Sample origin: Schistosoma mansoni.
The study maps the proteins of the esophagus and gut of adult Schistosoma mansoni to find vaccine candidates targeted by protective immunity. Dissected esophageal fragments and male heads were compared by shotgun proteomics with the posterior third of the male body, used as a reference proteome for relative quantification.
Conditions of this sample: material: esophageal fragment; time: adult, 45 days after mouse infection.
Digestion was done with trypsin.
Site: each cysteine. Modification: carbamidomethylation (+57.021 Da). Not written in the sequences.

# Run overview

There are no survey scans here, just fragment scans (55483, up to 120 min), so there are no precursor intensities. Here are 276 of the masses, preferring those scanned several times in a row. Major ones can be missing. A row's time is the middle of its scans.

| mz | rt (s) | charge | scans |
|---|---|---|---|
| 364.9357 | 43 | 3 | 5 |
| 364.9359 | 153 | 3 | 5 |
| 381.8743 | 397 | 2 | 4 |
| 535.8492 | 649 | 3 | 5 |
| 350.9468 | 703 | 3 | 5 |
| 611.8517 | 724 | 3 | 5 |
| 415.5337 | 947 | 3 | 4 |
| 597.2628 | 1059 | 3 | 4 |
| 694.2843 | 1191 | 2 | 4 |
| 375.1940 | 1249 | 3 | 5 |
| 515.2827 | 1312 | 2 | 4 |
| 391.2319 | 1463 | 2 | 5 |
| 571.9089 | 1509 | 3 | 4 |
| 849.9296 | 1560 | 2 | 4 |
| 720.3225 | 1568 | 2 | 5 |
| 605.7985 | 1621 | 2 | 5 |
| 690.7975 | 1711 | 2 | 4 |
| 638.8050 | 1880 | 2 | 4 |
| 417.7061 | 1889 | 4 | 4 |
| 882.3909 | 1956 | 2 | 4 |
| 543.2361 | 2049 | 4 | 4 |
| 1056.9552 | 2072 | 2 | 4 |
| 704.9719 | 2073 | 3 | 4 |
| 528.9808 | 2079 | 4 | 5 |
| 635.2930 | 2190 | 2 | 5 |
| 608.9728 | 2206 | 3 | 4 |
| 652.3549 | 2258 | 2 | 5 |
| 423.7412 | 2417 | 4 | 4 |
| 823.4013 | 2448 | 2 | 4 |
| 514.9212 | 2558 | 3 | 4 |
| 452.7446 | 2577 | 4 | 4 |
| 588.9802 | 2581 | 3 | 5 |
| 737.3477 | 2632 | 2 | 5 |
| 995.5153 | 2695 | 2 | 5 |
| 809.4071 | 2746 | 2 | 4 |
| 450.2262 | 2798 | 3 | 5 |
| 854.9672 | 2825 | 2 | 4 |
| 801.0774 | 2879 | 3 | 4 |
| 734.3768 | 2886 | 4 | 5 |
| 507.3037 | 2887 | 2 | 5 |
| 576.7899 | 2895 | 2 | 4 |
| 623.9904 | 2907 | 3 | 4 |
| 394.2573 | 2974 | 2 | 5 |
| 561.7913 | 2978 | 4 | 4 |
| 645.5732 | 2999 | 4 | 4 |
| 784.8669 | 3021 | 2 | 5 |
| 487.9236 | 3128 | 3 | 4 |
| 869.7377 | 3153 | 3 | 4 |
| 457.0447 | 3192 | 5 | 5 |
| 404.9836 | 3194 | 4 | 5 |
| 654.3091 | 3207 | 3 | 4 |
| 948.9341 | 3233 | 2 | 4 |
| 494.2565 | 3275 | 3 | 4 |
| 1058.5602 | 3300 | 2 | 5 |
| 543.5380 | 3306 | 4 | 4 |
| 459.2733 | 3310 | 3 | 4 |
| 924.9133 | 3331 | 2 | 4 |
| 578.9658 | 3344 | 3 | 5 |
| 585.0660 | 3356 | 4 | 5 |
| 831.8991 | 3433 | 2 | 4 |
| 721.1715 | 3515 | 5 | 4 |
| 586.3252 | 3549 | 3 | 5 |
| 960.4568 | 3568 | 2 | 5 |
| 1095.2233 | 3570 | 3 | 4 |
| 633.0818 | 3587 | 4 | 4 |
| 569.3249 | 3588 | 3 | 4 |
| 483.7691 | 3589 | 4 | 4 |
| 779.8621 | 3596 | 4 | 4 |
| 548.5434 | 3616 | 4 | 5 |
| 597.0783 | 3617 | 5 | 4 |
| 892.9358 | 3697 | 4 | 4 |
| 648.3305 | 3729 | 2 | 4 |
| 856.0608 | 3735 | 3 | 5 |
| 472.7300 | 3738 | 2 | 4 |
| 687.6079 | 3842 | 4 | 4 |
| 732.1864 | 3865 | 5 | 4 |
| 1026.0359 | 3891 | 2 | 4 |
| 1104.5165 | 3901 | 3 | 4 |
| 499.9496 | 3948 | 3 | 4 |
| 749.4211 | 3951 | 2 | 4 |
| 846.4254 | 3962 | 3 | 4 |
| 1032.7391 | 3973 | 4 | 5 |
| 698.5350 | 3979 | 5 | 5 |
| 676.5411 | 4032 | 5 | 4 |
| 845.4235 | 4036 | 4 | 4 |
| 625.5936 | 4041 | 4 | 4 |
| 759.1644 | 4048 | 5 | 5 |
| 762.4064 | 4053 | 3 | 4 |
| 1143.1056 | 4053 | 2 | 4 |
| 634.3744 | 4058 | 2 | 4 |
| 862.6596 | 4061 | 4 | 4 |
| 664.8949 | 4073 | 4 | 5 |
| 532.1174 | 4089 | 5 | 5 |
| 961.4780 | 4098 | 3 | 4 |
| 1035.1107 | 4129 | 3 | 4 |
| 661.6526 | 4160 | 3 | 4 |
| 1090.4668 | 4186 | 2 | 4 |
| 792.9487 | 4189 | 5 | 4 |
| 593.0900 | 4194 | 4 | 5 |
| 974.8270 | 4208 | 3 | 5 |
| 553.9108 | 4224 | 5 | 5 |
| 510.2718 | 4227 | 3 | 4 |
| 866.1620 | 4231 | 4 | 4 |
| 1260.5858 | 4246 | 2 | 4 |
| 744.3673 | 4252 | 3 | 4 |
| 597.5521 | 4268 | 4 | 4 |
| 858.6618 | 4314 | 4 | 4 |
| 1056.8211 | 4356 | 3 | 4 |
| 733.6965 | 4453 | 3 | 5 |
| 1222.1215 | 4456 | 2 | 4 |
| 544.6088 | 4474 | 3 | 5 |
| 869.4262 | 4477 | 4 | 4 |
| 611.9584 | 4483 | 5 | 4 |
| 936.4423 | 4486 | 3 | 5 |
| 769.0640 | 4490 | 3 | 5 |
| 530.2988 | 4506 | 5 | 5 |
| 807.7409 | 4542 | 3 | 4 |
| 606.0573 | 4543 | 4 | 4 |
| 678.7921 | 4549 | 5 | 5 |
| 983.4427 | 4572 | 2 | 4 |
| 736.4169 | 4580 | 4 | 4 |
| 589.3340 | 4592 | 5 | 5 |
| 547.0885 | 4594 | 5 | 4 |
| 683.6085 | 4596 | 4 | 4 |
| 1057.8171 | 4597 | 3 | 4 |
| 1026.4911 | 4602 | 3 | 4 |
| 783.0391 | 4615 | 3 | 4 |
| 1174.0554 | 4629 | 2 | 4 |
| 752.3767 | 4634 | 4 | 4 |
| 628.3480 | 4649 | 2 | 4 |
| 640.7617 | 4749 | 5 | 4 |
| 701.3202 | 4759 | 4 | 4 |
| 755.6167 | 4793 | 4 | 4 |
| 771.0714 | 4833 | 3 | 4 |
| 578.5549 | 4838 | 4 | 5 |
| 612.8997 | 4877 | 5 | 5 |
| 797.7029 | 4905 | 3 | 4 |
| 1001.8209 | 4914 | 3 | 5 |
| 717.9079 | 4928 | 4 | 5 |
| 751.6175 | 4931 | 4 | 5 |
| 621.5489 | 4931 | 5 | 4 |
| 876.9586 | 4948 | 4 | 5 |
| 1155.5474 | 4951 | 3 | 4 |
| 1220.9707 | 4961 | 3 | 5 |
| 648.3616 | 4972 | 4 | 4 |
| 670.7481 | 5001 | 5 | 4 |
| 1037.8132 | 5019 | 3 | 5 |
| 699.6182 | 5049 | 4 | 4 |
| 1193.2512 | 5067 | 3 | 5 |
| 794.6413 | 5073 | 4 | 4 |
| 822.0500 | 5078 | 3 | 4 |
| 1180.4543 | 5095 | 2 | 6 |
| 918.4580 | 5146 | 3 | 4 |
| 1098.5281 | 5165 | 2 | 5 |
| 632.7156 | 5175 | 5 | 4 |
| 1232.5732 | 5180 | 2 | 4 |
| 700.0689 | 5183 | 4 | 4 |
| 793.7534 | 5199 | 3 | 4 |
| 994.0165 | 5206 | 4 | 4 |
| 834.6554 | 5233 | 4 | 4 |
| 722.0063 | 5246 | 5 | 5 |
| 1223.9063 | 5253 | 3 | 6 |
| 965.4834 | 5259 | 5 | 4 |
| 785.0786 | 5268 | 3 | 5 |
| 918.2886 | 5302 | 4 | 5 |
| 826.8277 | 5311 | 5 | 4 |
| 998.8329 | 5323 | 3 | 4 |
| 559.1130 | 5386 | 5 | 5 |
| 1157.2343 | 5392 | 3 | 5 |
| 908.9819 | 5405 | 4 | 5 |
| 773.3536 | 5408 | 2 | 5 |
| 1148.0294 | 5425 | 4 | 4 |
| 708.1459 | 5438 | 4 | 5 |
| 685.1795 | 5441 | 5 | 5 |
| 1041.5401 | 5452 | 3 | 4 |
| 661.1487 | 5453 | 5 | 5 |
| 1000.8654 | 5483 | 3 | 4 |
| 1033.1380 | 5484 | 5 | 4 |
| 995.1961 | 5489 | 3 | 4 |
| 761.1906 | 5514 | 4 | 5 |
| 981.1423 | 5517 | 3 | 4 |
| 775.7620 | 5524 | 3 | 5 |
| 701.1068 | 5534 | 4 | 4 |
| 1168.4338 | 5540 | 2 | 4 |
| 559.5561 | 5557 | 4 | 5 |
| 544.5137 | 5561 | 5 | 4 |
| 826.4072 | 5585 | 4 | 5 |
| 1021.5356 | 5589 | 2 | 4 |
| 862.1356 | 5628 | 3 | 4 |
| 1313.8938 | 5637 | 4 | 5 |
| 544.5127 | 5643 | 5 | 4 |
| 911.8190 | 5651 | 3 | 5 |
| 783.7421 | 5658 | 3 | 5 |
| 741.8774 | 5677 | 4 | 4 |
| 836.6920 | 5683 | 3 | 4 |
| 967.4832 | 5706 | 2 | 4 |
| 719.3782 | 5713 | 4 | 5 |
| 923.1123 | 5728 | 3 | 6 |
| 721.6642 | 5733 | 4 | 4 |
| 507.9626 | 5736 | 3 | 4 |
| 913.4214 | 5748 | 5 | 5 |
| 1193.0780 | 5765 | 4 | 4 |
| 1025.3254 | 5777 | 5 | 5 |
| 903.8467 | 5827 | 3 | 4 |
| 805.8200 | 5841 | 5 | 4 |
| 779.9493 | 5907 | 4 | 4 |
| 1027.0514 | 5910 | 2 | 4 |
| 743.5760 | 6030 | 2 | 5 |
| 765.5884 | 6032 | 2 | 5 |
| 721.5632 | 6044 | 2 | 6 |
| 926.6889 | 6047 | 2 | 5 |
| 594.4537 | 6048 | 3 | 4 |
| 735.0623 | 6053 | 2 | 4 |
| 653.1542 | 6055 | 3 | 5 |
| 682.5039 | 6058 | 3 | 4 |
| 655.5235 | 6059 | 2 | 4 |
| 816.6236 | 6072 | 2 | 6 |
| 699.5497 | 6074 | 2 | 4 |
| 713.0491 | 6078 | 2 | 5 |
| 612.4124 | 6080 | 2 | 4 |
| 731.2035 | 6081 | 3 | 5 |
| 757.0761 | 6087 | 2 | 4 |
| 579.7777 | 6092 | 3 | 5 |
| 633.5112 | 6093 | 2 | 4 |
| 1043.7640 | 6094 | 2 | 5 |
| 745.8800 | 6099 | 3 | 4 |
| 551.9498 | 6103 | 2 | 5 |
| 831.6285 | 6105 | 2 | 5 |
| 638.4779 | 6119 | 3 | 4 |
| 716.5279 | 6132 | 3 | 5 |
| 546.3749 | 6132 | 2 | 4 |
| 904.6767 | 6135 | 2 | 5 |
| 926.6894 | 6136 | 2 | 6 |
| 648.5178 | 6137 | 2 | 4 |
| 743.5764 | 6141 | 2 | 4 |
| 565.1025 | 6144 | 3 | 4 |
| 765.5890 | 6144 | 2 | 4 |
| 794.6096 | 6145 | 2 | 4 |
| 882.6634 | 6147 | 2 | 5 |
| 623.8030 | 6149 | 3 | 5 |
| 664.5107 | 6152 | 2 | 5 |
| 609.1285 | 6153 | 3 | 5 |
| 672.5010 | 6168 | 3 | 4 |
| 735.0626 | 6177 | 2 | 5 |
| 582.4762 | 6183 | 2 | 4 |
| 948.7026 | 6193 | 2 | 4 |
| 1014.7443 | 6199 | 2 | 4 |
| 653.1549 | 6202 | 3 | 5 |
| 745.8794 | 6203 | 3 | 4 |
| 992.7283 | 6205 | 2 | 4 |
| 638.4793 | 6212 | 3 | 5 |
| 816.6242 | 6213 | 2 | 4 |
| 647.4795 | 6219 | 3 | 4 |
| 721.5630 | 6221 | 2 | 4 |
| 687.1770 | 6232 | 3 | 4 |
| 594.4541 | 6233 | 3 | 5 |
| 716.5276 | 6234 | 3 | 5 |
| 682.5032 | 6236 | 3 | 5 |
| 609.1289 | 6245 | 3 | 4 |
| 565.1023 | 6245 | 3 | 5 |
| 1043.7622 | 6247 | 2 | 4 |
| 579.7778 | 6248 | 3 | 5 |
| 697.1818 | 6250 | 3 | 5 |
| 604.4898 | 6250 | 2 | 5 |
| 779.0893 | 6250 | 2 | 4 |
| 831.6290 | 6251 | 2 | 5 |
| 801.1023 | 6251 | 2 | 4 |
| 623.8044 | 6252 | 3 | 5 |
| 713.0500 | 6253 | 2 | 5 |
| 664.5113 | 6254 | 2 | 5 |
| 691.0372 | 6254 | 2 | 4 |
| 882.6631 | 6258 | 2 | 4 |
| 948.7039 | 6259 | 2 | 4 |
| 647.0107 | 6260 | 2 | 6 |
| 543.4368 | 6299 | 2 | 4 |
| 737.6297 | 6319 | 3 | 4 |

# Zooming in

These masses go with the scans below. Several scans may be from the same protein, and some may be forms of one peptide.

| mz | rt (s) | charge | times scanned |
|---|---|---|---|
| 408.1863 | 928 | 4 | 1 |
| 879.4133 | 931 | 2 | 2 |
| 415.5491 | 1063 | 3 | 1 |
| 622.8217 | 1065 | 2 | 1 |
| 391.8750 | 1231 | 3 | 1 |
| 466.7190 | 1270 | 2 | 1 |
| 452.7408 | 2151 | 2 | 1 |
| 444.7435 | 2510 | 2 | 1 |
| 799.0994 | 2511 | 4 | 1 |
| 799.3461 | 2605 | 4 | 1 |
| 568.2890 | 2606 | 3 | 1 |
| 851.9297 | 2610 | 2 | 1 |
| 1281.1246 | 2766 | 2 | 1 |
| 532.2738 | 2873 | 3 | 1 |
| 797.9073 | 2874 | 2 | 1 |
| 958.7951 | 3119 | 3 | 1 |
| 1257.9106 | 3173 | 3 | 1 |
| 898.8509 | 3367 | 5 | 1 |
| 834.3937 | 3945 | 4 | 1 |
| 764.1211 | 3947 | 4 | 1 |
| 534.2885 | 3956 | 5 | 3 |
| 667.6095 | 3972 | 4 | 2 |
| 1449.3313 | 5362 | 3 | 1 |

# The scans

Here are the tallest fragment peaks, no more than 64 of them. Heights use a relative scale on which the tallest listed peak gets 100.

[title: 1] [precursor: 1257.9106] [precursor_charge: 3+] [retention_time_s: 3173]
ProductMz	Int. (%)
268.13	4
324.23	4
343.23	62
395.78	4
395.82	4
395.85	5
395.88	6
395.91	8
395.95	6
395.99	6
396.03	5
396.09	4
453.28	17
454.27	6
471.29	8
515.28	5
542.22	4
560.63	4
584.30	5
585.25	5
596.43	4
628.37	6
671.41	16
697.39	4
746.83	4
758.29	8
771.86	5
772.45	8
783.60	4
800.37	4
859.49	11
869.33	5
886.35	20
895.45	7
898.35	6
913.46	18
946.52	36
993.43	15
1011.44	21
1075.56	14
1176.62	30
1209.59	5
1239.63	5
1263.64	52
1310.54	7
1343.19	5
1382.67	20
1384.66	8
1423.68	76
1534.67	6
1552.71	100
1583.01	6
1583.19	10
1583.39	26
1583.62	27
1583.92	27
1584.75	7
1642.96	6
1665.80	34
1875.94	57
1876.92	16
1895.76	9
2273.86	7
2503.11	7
Top candidate: TDS(+79.97)PTTSKLPSDNQTDQPLLECSTESSTSLQPVK (favoured, 70%); alternatively TDSPTTS(+79.97)KLPSDNQTDQPLLECSTESSTSLQPVK (outside chance, 10%); alternatively TDSPT(+79.97)TSKLPSDNQTDQPLLECSTESSTSLQPVK (outside chance, 10%); alternatively T(+79.97)DSPTTSKLPSDNQTDQPLLECSTESSTSLQPVK (outside chance, 5%)
These differ only in where the modification sits.
Explained peaks (best match): 324.23 internal-PLL, 343.23 y3, 453.28 y4-H2O, 454.27 y4-NH3, 471.29 y4, 515.28 internal-PTTSK, 542.22 internal-PSDNQ, 585.25 b6-H3PO4, 628.37 internal-PTTSKL, 671.41 y6, 772.45 y7, 800.37 b8-H3PO4, 859.49 y8, 898.35 b8, 913.46 b9-H3PO4, 946.52 y9, 993.43 b9-H2O, 1011.44 b9, 1075.56 y10, 1176.62 y11, 1263.64 y12, 1310.54 b12, 1423.68 y13, 1552.71 y14, 1665.80 y15, 1875.94 y17

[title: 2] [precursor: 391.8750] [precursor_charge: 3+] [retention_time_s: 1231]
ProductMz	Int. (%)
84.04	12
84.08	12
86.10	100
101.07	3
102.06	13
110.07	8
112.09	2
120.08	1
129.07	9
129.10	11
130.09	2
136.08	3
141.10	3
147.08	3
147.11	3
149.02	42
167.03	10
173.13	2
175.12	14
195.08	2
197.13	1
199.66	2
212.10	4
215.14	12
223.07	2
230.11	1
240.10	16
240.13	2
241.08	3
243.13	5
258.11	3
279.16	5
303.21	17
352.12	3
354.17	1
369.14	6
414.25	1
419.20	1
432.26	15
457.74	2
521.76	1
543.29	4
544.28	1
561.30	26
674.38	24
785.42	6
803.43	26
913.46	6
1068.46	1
Top candidate: IEQELEEKR (secure, 99%)
Explained peaks: 84.04 E-H2O immonium, 84.08 K-NH3 immonium, 86.10 L/I immonium, 101.07 Q immonium, 102.06 E immonium, 112.09 R-NH3 immonium, 175.12 y1, 215.14 a2, 230.11 internal-EQ-CO, 240.10 internal-EQ-H2O, 243.13 b2, 258.11 internal-EQ, 303.21 y2, 354.17 b3-NH3, 414.25 y3-H2O, 432.26 y3, 457.74 y7-NH3++, 521.76 y8-H2O++, 543.29 y4-H2O, 544.28 y4-NH3, 561.30 y4, 674.38 y5, 785.42 y6-H2O, 803.43 y6

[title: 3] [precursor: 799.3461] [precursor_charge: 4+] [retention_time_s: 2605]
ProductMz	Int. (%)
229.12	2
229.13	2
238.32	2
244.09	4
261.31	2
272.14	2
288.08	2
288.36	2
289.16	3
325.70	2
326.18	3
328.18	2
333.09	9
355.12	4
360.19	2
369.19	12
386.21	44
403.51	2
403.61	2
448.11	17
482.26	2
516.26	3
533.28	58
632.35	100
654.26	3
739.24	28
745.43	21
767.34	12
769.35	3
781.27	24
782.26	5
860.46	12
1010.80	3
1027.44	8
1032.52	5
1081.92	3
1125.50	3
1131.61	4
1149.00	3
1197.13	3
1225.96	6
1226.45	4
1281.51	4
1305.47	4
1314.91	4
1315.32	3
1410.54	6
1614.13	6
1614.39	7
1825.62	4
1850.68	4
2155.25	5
Top candidate: DLNQQHNSNDN(+0.98)EHGGAGGGVCGDDIVFPGGR (outside chance, 25%); alternatively DLN(+0.98)QQHNSNDNEHGGAGGGVCGDDIVFPGGR (outside chance, 20%); alternatively DLNQQHNSN(+0.98)DNEHGGAGGGVCGDDIVFPGGR (outside chance, 15%); alternatively DLNQQHN(+0.98)SNDNEHGGAGGGVCGDDIVFPGGR (outside chance, 15%)
These differ only in where the modification sits.
Explained peaks (best match): 229.12 b2, 272.14 y3-NH3, 288.08 internal-GDD, 289.16 y3, 328.18 internal-DIV, 333.09 internal-CGD, 369.19 y4-NH3, 386.21 y4, 448.11 internal-CGDD, 516.26 y5-NH3, 533.28 y5, 632.35 y6, 745.43 y7, 860.46 y8, 1032.52 y10, 1081.92 b21++, 1281.51 b11, 1410.54 b12

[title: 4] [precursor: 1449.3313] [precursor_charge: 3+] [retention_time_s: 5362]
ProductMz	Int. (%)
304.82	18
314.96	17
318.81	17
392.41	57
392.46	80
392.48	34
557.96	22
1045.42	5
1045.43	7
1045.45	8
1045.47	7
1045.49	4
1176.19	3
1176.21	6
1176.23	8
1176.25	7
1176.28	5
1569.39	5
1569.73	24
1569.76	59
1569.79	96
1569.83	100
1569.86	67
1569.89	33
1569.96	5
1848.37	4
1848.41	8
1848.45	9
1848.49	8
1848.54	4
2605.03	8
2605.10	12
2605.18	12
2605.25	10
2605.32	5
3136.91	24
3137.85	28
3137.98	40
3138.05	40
Top candidate: no confident match

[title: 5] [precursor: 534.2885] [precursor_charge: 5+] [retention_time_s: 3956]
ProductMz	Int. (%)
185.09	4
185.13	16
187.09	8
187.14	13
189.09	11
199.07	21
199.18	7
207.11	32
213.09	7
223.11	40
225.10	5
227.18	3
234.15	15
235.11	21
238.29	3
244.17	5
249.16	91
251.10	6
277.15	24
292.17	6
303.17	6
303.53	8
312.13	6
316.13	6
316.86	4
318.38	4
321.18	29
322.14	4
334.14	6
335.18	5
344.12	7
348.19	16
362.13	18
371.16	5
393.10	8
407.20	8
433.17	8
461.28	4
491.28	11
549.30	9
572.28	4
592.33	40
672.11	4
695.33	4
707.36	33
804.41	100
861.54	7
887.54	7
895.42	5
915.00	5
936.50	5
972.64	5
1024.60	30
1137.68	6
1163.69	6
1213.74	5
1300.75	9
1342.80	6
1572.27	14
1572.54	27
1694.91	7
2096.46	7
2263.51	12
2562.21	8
Top candidate: ESYAIYIYKVLRQVHPDTGISSK (probable, 90%)
Explained peaks: 189.09 a2, 199.07 b2-H2O, 234.15 y2, 321.18 y3, 322.14 internal-SYA, 348.19 internal-YAI, 362.13 b3-H2O, 371.16 internal-PDTG, 433.17 b4-H2O, 461.28 internal-AIYI, 491.28 y5, 592.33 y6, 707.36 y7, 804.41 y8

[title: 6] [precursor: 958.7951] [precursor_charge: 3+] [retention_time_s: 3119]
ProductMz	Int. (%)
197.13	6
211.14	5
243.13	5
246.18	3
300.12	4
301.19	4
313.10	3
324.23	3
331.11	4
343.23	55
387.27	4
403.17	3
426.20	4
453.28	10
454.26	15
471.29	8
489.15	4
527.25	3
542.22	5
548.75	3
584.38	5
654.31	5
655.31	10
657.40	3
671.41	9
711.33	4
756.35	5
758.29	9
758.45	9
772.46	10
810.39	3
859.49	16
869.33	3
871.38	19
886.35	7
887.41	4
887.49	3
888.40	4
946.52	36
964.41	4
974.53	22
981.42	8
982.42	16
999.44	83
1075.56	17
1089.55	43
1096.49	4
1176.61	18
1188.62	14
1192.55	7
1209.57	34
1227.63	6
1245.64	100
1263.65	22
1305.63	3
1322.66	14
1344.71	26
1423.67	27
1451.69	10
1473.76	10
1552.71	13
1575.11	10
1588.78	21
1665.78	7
Top candidate: LPSDNQTDQPLLECSTESSTSLQPVK (secure, 99%)
Explained peaks: 197.13 internal-PV, 211.14 b2, 243.13 internal-LE, 246.18 y2, 300.12 internal-PSD, 324.23 internal-PLL, 343.23 y3, 403.17 internal-LEC, 454.26 y4-NH3, 471.29 y4, 527.25 b5, 542.22 internal-PSDNQ, 584.38 y5, 655.31 b6, 671.41 y6, 756.35 b7, 772.46 y7, 859.49 y8, 871.38 b8, 946.52 y9, 981.42 b9-H2O, 982.42 b9-NH3, 999.44 b9, 1075.56 y10, 1096.49 b10, 1176.61 y11, 1192.55 b11-NH3, 1209.57 b11, 1245.64 y12-H2O, 1263.65 y12, 1305.63 b12-NH3, 1322.66 b12, 1423.67 y13, 1451.69 b13, 1552.71 y14
Likely also present: GTGIDEVGVDSETGNVLVR, charge 2, m/z 958.98; its peaks: 387.27 y3, 657.40 y6, 758.45 y7, 887.49 y8, 974.53 y9, 1089.55 y10, 1188.62 y11, 1344.71 y13, 1473.76 y14, 1588.78 y15

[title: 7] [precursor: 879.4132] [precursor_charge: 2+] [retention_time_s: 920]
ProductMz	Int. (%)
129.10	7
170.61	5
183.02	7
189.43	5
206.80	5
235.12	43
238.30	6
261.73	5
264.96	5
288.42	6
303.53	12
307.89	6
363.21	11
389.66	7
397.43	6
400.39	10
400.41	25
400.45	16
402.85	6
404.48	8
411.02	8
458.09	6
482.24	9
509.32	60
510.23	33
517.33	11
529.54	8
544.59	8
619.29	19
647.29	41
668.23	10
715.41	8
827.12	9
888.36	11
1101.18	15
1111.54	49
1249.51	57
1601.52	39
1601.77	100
Top candidate: DSGLHHPSDSTDPHKK (uncertain, 60%)
Explained peaks: 129.10 y1-H2O, 363.21 internal-PHK, 482.24 a5, 509.32 y4, 510.23 b5, 619.29 a6, 647.29 b6, 1111.54 y10, 1249.51 b12

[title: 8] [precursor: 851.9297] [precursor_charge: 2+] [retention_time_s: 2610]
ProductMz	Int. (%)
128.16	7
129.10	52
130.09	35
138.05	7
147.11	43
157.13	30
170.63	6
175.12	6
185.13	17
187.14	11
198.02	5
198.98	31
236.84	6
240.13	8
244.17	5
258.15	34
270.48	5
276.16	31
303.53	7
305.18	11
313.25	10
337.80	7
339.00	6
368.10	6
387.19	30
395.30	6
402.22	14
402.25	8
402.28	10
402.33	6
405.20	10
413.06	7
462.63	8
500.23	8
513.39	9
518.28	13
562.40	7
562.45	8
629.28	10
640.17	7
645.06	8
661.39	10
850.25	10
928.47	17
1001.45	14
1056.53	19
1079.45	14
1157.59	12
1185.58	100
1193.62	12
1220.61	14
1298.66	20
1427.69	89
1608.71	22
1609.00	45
Top candidate: ALEESRIEQELEEK (secure, 99%)
Explained peaks: 129.10 y1-H2O, 130.09 y1-NH3, 147.11 y1, 157.13 a2, 185.13 b2, 258.15 y2-H2O, 276.16 y2, 387.19 y3-H2O, 405.20 y3, 500.23 internal-IEQE, 518.28 y4, 928.47 b8, 1056.53 b9, 1157.59 a10, 1185.58 b10, 1298.66 b11, 1427.69 b12

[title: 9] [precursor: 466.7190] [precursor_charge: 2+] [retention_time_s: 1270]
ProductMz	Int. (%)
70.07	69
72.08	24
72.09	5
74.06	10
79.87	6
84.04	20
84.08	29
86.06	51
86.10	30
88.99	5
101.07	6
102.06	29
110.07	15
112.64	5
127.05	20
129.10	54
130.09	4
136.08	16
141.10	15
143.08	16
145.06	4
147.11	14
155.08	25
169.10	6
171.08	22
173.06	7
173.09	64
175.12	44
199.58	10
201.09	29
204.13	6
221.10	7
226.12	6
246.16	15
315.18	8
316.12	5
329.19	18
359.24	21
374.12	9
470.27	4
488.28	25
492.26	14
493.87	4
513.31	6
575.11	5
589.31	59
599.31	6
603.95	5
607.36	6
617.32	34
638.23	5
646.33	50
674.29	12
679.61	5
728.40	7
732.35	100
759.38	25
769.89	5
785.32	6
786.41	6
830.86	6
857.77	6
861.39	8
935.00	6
Top candidate: AEDEELAR (secure, 99%)
Explained peaks: 84.04 E-H2O immonium, 86.10 L/I immonium, 102.06 E immonium, 173.09 a2, 175.12 y1, 201.09 b2, 246.16 y2, 316.12 b3, 359.24 y3, 374.12 internal-EDE, 470.27 y4-H2O, 488.28 y4, 599.31 y5-H2O, 617.32 y5, 732.35 y6, 861.39 y7

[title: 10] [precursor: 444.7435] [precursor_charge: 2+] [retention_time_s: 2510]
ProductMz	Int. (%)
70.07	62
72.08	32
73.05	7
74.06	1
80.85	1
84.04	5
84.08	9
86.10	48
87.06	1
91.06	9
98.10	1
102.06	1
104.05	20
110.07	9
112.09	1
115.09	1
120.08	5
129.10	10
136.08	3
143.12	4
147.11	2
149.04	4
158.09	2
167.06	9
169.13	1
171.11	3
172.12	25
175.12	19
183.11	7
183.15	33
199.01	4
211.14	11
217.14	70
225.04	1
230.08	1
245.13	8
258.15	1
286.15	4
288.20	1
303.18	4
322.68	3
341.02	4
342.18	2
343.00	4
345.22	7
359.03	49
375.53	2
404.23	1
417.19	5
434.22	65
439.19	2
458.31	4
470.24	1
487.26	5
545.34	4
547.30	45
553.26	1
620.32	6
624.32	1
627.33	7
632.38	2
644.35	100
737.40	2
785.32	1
Top candidate: MLPIMQR (secure, 99%)
Explained peaks: 70.07 P immonium, 84.04 Q-NH3 immonium, 86.10 L/I immonium, 104.05 M immonium, 112.09 R-NH3 immonium, 158.09 y1-NH3, 175.12 y1, 183.15 internal-LP-CO, 211.14 internal-LP, 217.14 a2, 245.13 b2, 286.15 y2-NH3, 303.18 y2, 322.68 y5++, 342.18 b3, 417.19 y3-NH3, 434.22 y3, 470.24 internal-PIMQ, 547.30 y4, 627.33 y5-NH3, 644.35 y5

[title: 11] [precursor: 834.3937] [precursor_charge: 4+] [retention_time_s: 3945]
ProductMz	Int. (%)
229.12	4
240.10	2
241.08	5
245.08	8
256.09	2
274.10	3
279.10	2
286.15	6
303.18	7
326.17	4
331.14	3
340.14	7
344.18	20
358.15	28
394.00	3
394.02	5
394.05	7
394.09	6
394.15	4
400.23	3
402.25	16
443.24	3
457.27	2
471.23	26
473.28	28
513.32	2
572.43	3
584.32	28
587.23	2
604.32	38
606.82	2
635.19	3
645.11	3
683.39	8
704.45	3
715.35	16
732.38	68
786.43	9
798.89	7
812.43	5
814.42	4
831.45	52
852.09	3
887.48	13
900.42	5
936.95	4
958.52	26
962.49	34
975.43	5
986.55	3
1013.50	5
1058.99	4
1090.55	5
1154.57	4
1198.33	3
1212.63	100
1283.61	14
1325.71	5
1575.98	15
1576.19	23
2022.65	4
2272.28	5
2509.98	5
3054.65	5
Top candidate: GYHLIVENSPGHYGALYDEEQMVQMAVQR (secure, 99%)
Explained peaks: 229.12 internal-VE, 245.08 internal-DE, 279.10 internal-YD, 286.15 y2-NH3, 303.18 y2, 331.14 internal-QMA, 340.14 b3-H2O, 358.15 b3, 402.25 y3, 443.24 a4, 471.23 b4, 473.28 y4, 584.32 b5, 604.32 y5, 683.39 b6, 715.35 y6-NH3, 732.38 y6, 812.43 b7, 814.42 y7-NH3, 831.45 y7, 962.49 y8, 1013.50 b9, 1090.55 y9
Likely also present: TIELPEVTGGPTWIR, charge 2, m/z 834.95; its peaks: 344.18 b3, 457.27 b4, 786.43 y7, 887.48 y8, 986.55 y9, 1212.63 y11

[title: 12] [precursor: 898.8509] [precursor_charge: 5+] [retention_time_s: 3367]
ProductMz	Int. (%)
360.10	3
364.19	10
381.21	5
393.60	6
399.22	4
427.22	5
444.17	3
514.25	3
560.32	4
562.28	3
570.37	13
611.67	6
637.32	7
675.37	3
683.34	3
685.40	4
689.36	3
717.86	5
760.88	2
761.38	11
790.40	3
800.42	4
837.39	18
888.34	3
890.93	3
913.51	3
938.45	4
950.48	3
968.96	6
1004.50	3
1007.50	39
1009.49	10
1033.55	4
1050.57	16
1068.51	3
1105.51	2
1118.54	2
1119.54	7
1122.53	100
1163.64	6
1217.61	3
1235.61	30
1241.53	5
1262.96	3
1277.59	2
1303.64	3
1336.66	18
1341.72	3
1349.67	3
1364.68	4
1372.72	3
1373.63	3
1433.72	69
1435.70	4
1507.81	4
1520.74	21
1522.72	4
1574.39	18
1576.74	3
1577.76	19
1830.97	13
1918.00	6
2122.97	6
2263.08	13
Top candidate: TDLAVTHEAASYNPNHITAQQYFSPNINTQIHLDDIGRPK (probable, 90%)
Explained peaks: 399.22 internal-DLAV, 570.37 y5, 685.40 y6, 800.42 y7, 913.51 y8, 938.45 b9, 1009.49 b10, 1033.55 y9-NH3, 1050.57 y9, 1163.64 y10, 1373.63 b13, 1830.97 y16, 1918.00 y17, 2263.08 b21

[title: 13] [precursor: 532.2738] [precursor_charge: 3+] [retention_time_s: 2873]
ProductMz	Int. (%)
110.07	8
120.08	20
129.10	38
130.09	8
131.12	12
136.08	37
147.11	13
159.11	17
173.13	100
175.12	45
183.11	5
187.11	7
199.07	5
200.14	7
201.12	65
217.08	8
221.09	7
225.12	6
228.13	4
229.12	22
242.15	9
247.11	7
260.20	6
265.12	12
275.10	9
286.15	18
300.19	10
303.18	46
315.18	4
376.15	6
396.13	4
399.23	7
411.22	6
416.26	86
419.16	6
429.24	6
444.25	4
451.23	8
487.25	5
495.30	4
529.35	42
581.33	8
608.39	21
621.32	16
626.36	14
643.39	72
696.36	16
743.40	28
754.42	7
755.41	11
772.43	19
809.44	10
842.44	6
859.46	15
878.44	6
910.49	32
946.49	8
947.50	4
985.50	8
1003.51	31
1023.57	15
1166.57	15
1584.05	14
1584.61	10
Top candidate: SLVEYGSSENLIQR (secure, 99%)
Explained peaks: 136.08 Y immonium, 173.13 a2, 175.12 y1, 183.11 b2-H2O, 199.07 internal-SE-H2O, 200.14 internal-NL-CO, 201.12 b2, 217.08 internal-SE, 221.09 internal-YG, 228.13 internal-NL, 229.12 internal-VE, 286.15 y2-NH3, 300.19 b3, 303.18 y2, 399.23 y3-NH3, 411.22 b4-H2O, 416.26 y3, 429.24 b4, 529.35 y4, 626.36 y5-NH3, 643.39 y5, 754.42 y6-H2O, 755.41 y6-NH3, 772.43 y6, 842.44 y7-NH3, 859.46 y7, 985.50 y9-H2O, 1003.51 y9, 1166.57 y10
Likely also present: IQSDKLTLDSSFIK, charge 3, m/z 532.29; its peaks: 147.11 y1, 242.15 b2, 260.20 y2, 581.33 y5, 696.36 y6, 809.44 y7, 910.49 y8, 1023.57 y9

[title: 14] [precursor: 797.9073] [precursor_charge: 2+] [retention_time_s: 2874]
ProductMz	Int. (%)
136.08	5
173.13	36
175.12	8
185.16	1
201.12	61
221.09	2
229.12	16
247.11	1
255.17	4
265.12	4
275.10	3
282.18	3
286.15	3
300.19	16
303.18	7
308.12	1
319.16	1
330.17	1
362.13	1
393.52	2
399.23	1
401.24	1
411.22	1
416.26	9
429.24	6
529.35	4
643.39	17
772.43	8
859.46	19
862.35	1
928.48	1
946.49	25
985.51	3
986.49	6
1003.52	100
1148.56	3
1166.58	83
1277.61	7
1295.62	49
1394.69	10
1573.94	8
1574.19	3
Same neutral mass as scan 13, in a different charge state and at about the same time. The peaks in common include that scan's y2, y3, y4, y5, y6, y7, y9 and y10.
Top candidate: SLVEYGSSENLIQR (secure, 99%)
Explained peaks: 136.08 Y immonium, 173.13 a2, 175.12 y1, 201.12 b2, 221.09 internal-YG, 229.12 internal-VE, 282.18 b3-H2O, 286.15 y2-NH3, 300.19 b3, 303.18 y2, 308.12 internal-YGS, 399.23 y3-NH3, 401.24 a4, 411.22 b4-H2O, 416.26 y3, 429.24 b4, 529.35 y4, 643.39 y5, 772.43 y6, 859.46 y7, 928.48 y8-H2O, 946.49 y8, 985.51 y9-H2O, 986.49 y9-NH3, 1003.52 y9, 1148.56 y10-H2O, 1166.58 y10, 1277.61 y11-H2O, 1295.62 y11, 1394.69 y12

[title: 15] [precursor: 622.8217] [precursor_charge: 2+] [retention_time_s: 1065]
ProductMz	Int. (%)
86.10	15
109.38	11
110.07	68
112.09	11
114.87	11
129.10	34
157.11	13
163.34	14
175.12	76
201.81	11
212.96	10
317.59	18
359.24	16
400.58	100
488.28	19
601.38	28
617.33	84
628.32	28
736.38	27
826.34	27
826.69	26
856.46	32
Against scan 9, the neutral mass is about 312.21 Da heavier. The peaks in common include scan 9's y1, y3, y4 and y5. Shifted by that mass: scan 9's b3 to 628.32 (b5 here).
Top candidate: RRAEDEELAR (probable, 90%)
Explained peaks: 86.10 L/I immonium, 112.09 R-NH3 immonium, 157.11 y1-H2O, 175.12 y1, 359.24 y3, 488.28 y4, 617.33 y5, 628.32 b5

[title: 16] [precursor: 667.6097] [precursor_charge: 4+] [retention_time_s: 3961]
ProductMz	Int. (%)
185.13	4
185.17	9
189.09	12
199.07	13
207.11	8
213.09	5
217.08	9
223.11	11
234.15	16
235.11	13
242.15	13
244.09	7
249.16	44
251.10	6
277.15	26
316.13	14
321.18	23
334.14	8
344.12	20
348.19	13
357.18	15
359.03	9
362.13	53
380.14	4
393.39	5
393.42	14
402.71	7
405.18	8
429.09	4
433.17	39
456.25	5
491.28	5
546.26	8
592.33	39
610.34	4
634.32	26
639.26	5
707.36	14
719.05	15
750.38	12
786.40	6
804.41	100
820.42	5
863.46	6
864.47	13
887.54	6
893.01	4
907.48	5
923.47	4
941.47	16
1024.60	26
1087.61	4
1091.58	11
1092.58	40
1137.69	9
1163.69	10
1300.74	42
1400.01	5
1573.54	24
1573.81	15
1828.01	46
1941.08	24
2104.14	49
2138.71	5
The same neutral mass as scan 5, in a different charge state and at about the same time. Shared peaks include scan 5's y2, y3, y5, y6, y7 and y8.
Top candidate: ESYAIYIYKVLRQVHPDTGISSK (secure, 99%)
Explained peaks: 185.13 internal-AI, 189.09 a2, 199.07 b2-H2O, 207.11 internal-YA-CO, 213.09 internal-PD, 217.08 b2, 223.11 internal-SY-CO, 234.15 y2, 235.11 internal-YA, 249.16 internal-IY-CO, 251.10 internal-SY, 277.15 internal-IY, 321.18 y3, 348.19 internal-YAI, 362.13 b3-H2O, 380.14 b3, 402.71 y8++, 433.17 b4-H2O, 491.28 y5, 546.26 b5-H2O, 592.33 y6, 707.36 y7, 786.40 y8-H2O, 804.41 y8, 941.47 y9, 1828.01 y16, 1941.08 y17, 2104.14 y18

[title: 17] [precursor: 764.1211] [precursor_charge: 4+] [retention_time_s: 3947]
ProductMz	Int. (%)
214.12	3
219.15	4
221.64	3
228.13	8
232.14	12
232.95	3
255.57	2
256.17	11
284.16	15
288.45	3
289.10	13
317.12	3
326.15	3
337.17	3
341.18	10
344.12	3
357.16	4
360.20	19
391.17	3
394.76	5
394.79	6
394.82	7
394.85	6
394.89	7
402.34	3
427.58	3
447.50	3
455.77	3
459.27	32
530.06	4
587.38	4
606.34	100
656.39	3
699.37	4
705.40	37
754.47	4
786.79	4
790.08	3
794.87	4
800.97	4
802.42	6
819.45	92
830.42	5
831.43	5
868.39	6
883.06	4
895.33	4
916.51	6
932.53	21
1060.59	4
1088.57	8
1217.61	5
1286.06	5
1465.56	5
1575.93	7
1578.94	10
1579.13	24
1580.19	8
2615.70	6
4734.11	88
Top candidate: (+42.01)-AGIGM(+15.99)ANETHHVIDTEVCQLNVFVQGR (probable, 90%)
Explained peaks: 214.12 internal-NV, 228.13 internal-LN, 232.14 y2, 256.17 a3, 284.16 b3, 289.10 internal-CQ, 341.18 b4, 360.20 y3, 459.27 y4, 606.34 y5, 705.40 y6, 802.42 y7-NH3, 819.45 y7, 932.53 y8, 1060.59 y9

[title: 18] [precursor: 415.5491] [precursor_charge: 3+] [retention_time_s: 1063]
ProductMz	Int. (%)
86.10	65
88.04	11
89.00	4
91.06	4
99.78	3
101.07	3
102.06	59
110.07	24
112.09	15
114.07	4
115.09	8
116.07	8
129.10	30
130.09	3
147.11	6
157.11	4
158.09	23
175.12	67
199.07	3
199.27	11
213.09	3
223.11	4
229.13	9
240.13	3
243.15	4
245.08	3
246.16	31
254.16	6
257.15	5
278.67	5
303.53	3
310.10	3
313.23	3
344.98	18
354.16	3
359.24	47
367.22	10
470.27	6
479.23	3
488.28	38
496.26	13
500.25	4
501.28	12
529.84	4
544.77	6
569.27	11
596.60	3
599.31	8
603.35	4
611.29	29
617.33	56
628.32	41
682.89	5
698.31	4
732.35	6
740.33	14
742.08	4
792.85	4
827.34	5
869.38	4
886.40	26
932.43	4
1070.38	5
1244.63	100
Same neutral mass as scan 15, in a different charge state and at about the same time. Shared peaks include scan 15's b5, y1, y3, y4 and y5.
Top candidate: RRAEDEELAR (secure, 99%)
Explained peaks: 86.10 L/I immonium, 88.04 D immonium, 102.06 E immonium, 112.09 R-NH3 immonium, 157.11 b2++, 158.09 y1-NH3, 175.12 y1, 229.13 y2-NH3, 245.08 internal-ED, 246.16 y2, 257.15 b4++, 359.24 y3, 367.22 b3-NH3, 470.27 y4-H2O, 488.28 y4, 496.26 b4-NH3, 500.25 b8++, 544.77 y9++, 599.31 y5-H2O, 611.29 b5-NH3, 617.33 y5, 628.32 b5, 732.35 y6, 740.33 b6-NH3, 869.38 b7-NH3, 886.40 b7, 932.43 y8, 1244.63 precursor

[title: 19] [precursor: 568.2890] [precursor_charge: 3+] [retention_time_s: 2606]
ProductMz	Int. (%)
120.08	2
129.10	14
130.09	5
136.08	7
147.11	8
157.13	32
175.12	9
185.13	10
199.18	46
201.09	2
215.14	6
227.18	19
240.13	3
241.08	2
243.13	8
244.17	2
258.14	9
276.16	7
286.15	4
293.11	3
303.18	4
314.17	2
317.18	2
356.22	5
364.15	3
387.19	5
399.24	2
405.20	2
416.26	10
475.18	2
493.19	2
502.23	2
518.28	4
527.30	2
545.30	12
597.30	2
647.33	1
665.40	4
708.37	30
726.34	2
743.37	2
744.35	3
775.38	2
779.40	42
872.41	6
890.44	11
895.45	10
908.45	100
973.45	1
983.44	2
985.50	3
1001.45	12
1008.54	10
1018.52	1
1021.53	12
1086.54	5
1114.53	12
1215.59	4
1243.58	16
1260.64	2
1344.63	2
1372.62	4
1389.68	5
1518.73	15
Same neutral mass as scan 8, in a different charge state and at about the same time. Recurring here: scan 8's b2, y1, y2, y3 and y4.
Top candidate: ALEESRIEQELEEK (secure, 99%)
Explained peaks: 129.10 y1-H2O, 130.09 y1-NH3, 147.11 y1, 157.13 a2, 185.13 b2, 258.14 y2-H2O, 276.16 y2, 314.17 b3, 387.19 y3-H2O, 405.20 y3, 518.28 y4, 647.33 y5, 775.38 y6, 1260.64 y10, 1389.68 y11, 1518.73 y12
Likely also present: LLEAYEIQR, charge 2, m/z 567.81; its peaks: 175.12 y1, 227.18 b2, 303.18 y2, 356.22 b3, 416.26 y3, 545.30 y4, 708.37 y5, 779.40 y6, 908.45 y7, 1021.53 y8

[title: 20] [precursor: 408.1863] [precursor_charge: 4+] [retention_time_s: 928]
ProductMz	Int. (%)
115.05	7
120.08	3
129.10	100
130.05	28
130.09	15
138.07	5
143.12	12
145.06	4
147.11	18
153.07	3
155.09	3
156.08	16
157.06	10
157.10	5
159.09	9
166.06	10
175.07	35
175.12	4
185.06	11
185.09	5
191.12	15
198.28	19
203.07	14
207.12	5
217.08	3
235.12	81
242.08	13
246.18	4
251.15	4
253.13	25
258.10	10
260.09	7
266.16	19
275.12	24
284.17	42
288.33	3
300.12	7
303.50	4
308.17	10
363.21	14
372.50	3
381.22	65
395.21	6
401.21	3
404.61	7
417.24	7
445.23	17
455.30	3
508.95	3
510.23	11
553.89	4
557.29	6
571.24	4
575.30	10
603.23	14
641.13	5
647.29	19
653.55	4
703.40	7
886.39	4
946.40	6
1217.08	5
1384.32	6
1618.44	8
Top candidate: DSGLHHPSDSTDPHK (secure, 99%)
Explained peaks: 129.10 y1-H2O, 130.09 y1-NH3, 147.11 y1, 175.07 a2, 185.06 b2-H2O, 191.12 y3++, 203.07 b2, 242.08 b3-H2O, 260.09 b3, 266.16 y2-H2O, 284.17 y2, 300.12 internal-PSD, 308.17 internal-GLH, 363.21 y3-H2O, 381.22 y3, 395.21 internal-SGLH, 445.23 internal-GLHH, 510.23 b5, 603.23 internal-PSDSTD, 647.29 b6, 886.39 y8, 946.40 b9

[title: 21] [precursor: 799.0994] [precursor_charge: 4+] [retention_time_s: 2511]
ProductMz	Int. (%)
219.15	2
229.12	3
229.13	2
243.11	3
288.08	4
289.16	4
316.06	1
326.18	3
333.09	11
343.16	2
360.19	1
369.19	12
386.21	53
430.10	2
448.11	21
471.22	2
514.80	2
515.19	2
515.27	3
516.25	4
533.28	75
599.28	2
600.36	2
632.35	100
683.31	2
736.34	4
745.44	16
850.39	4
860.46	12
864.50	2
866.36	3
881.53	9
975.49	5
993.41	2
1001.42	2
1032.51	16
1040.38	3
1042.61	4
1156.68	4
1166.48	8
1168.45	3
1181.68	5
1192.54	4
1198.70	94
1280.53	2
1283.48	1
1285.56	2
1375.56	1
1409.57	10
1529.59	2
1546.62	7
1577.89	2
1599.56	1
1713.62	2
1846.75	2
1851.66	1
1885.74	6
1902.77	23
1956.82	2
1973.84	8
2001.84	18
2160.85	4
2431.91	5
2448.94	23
Top candidate: DLNQQHNSNDNEHGGAGGGVCGDDIVFPGGR (secure, 99%)
Explained peaks: 229.12 b2, 243.11 internal-NQ, 288.08 internal-GDD, 289.16 y3, 333.09 internal-CGD, 343.16 b3, 369.19 y4-NH3, 386.21 y4, 448.11 internal-CGDD, 471.22 b4, 516.25 y5-NH3, 533.28 y5, 599.28 b5, 632.35 y6, 736.34 b6, 745.44 y7, 850.39 b7, 860.46 y8, 866.36 b16++, 975.49 y9, 1001.42 b20++, 1032.51 y10, 1166.48 b10, 1192.54 y11, 1280.53 b11, 1409.57 b12, 1529.59 b13-NH3, 1546.62 b13, 1885.74 b19-NH3, 1902.77 b19, 1973.84 a20, 2001.84 b20, 2431.91 b24-NH3, 2448.94 b24

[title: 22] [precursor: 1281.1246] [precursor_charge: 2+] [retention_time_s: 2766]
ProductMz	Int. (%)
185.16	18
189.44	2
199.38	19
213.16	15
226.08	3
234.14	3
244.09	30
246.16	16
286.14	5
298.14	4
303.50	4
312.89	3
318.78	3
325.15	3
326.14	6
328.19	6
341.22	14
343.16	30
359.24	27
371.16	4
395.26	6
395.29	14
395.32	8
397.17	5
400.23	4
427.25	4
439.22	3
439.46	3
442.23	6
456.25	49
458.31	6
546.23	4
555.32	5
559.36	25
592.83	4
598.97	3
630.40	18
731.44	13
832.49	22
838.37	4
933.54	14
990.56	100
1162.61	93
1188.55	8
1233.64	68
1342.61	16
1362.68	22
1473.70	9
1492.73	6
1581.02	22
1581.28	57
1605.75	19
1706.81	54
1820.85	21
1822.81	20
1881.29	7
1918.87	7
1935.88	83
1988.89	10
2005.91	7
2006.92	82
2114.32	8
Top candidate: unassigned

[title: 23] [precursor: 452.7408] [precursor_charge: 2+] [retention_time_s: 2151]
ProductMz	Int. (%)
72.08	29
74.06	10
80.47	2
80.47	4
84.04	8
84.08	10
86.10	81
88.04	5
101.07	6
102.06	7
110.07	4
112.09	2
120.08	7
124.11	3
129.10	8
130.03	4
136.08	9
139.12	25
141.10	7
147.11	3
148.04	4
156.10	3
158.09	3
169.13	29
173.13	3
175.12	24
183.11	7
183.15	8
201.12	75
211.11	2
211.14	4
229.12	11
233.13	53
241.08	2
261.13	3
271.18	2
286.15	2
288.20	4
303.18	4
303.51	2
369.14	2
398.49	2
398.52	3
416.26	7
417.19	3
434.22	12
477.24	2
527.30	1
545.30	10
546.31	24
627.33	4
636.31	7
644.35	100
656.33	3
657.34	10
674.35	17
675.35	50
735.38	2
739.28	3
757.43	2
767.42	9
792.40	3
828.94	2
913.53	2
Relative to scan 10, this peptide measures about 15.99 Da heavier. Shared peaks include that scan's y1, y2, y3 and y5. Shifted by that mass: that scan's b2 to 261.13.
Top candidate: M(+15.99)LPIMQR (secure, 99%)
Explained peaks: 84.04 Q-NH3 immonium, 86.10 L/I immonium, 101.07 Q immonium, 112.09 R-NH3 immonium, 158.09 y1-NH3, 175.12 y1, 233.13 a2, 261.13 b2, 286.15 y2-NH3, 303.18 y2, 417.19 y3-NH3, 434.22 y3, 627.33 y5-NH3, 644.35 y5

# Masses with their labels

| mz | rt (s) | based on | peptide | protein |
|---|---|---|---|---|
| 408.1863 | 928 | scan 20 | DSGLHHPSDSTDPHK | ANK_REP_REGION domain-containing protein (A0A3Q0KJ74) |
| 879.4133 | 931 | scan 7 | DSGLHHPSDSTDPHKK (uncertain) | ANK_REP_REGION domain-containing protein (A0A3Q0KJ74), if the peptide is right |
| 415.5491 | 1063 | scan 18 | RRAEDEELAR | ANK_REP_REGION domain-containing protein (A0A3Q0KJ74) |
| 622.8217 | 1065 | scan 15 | RRAEDEELAR | ANK_REP_REGION domain-containing protein (A0A3Q0KJ74) |
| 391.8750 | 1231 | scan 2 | IEQELEEKR | ANK_REP_REGION domain-containing protein (A0A3Q0KJ74) |
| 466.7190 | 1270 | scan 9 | AEDEELAR | ANK_REP_REGION domain-containing protein (A0A3Q0KJ74) |
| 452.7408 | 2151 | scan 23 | M(+15.99)LPIMQR | Ndr family, putative (A0A3Q0KBB7) |
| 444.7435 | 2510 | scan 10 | MLPIMQR | Ndr family, putative (A0A3Q0KBB7) |
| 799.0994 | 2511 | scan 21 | DLNQQHNSNDNEHGGAGGGVCGDDIVFPGGR | ANK_REP_REGION domain-containing protein (A0A3Q0KJ74) |
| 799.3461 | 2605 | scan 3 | DLNQQHNSNDN(+0.98)EHGGAGGGVCGDDIVFPGGR (only a guess) | ANK_REP_REGION domain-containing protein (A0A3Q0KJ74), if the peptide is right |
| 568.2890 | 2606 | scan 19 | ALEESRIEQELEEK | ANK_REP_REGION domain-containing protein (A0A3Q0KJ74) |
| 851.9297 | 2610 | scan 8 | ALEESRIEQELEEK | ANK_REP_REGION domain-containing protein (A0A3Q0KJ74) |
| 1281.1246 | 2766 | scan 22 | not assigned | - |
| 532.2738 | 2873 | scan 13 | SLVEYGSSENLIQR | ANK_REP_REGION domain-containing protein (A0A3Q0KJ74) |
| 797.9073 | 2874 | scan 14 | SLVEYGSSENLIQR | ANK_REP_REGION domain-containing protein (A0A3Q0KJ74) |
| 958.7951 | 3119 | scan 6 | LPSDNQTDQPLLECSTESSTSLQPVK | ANK_REP_REGION domain-containing protein (A0A3Q0KJ74) |
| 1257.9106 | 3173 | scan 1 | TDS(+79.97)PTTSKLPSDNQTDQPLLECSTESSTSLQPVK (site uncertain) | ANK_REP_REGION domain-containing protein (A0A3Q0KJ74) |
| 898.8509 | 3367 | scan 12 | TDLAVTHEAASYNPNHITAQQYFSPNINTQIHLDDIGRPK | ANK_REP_REGION domain-containing protein (A0A3Q0KJ74) |
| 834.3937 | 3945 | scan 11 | GYHLIVENSPGHYGALYDEEQMVQMAVQR | ANK_REP_REGION domain-containing protein (A0A3Q0KJ74) |
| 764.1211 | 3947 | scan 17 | (+42.01)-AGIGM(+15.99)ANETHHVIDTEVCQLNVFVQGR | Ndr family, putative (A0A3Q0KBB7) |
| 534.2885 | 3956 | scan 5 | ESYAIYIYKVLRQVHPDTGISSK | Histone H2B (G4V6E9) |
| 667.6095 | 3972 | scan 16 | ESYAIYIYKVLRQVHPDTGISSK | Histone H2B (G4V6E9) |
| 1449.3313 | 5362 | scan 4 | not assigned | - |

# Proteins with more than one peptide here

- Scans 1, 2, 6, 8, 9, 11, 12, 13, 14, 15, 18, 19, 20 and 21: 11 peptides of ANK_REP_REGION domain-containing protein (A0A3Q0KJ74). These scans cover residues 312-342, 361-400, 496-510, 512-545, 558-600 and 652-676 of its 685 residues. Scans 3 and 7 may belong here too.
- Scans 10, 17 and 23: 2 peptides of Ndr family, putative (A0A3Q0KBB7). These scans cover residues 2-28 and 58-64 of its 347 residues.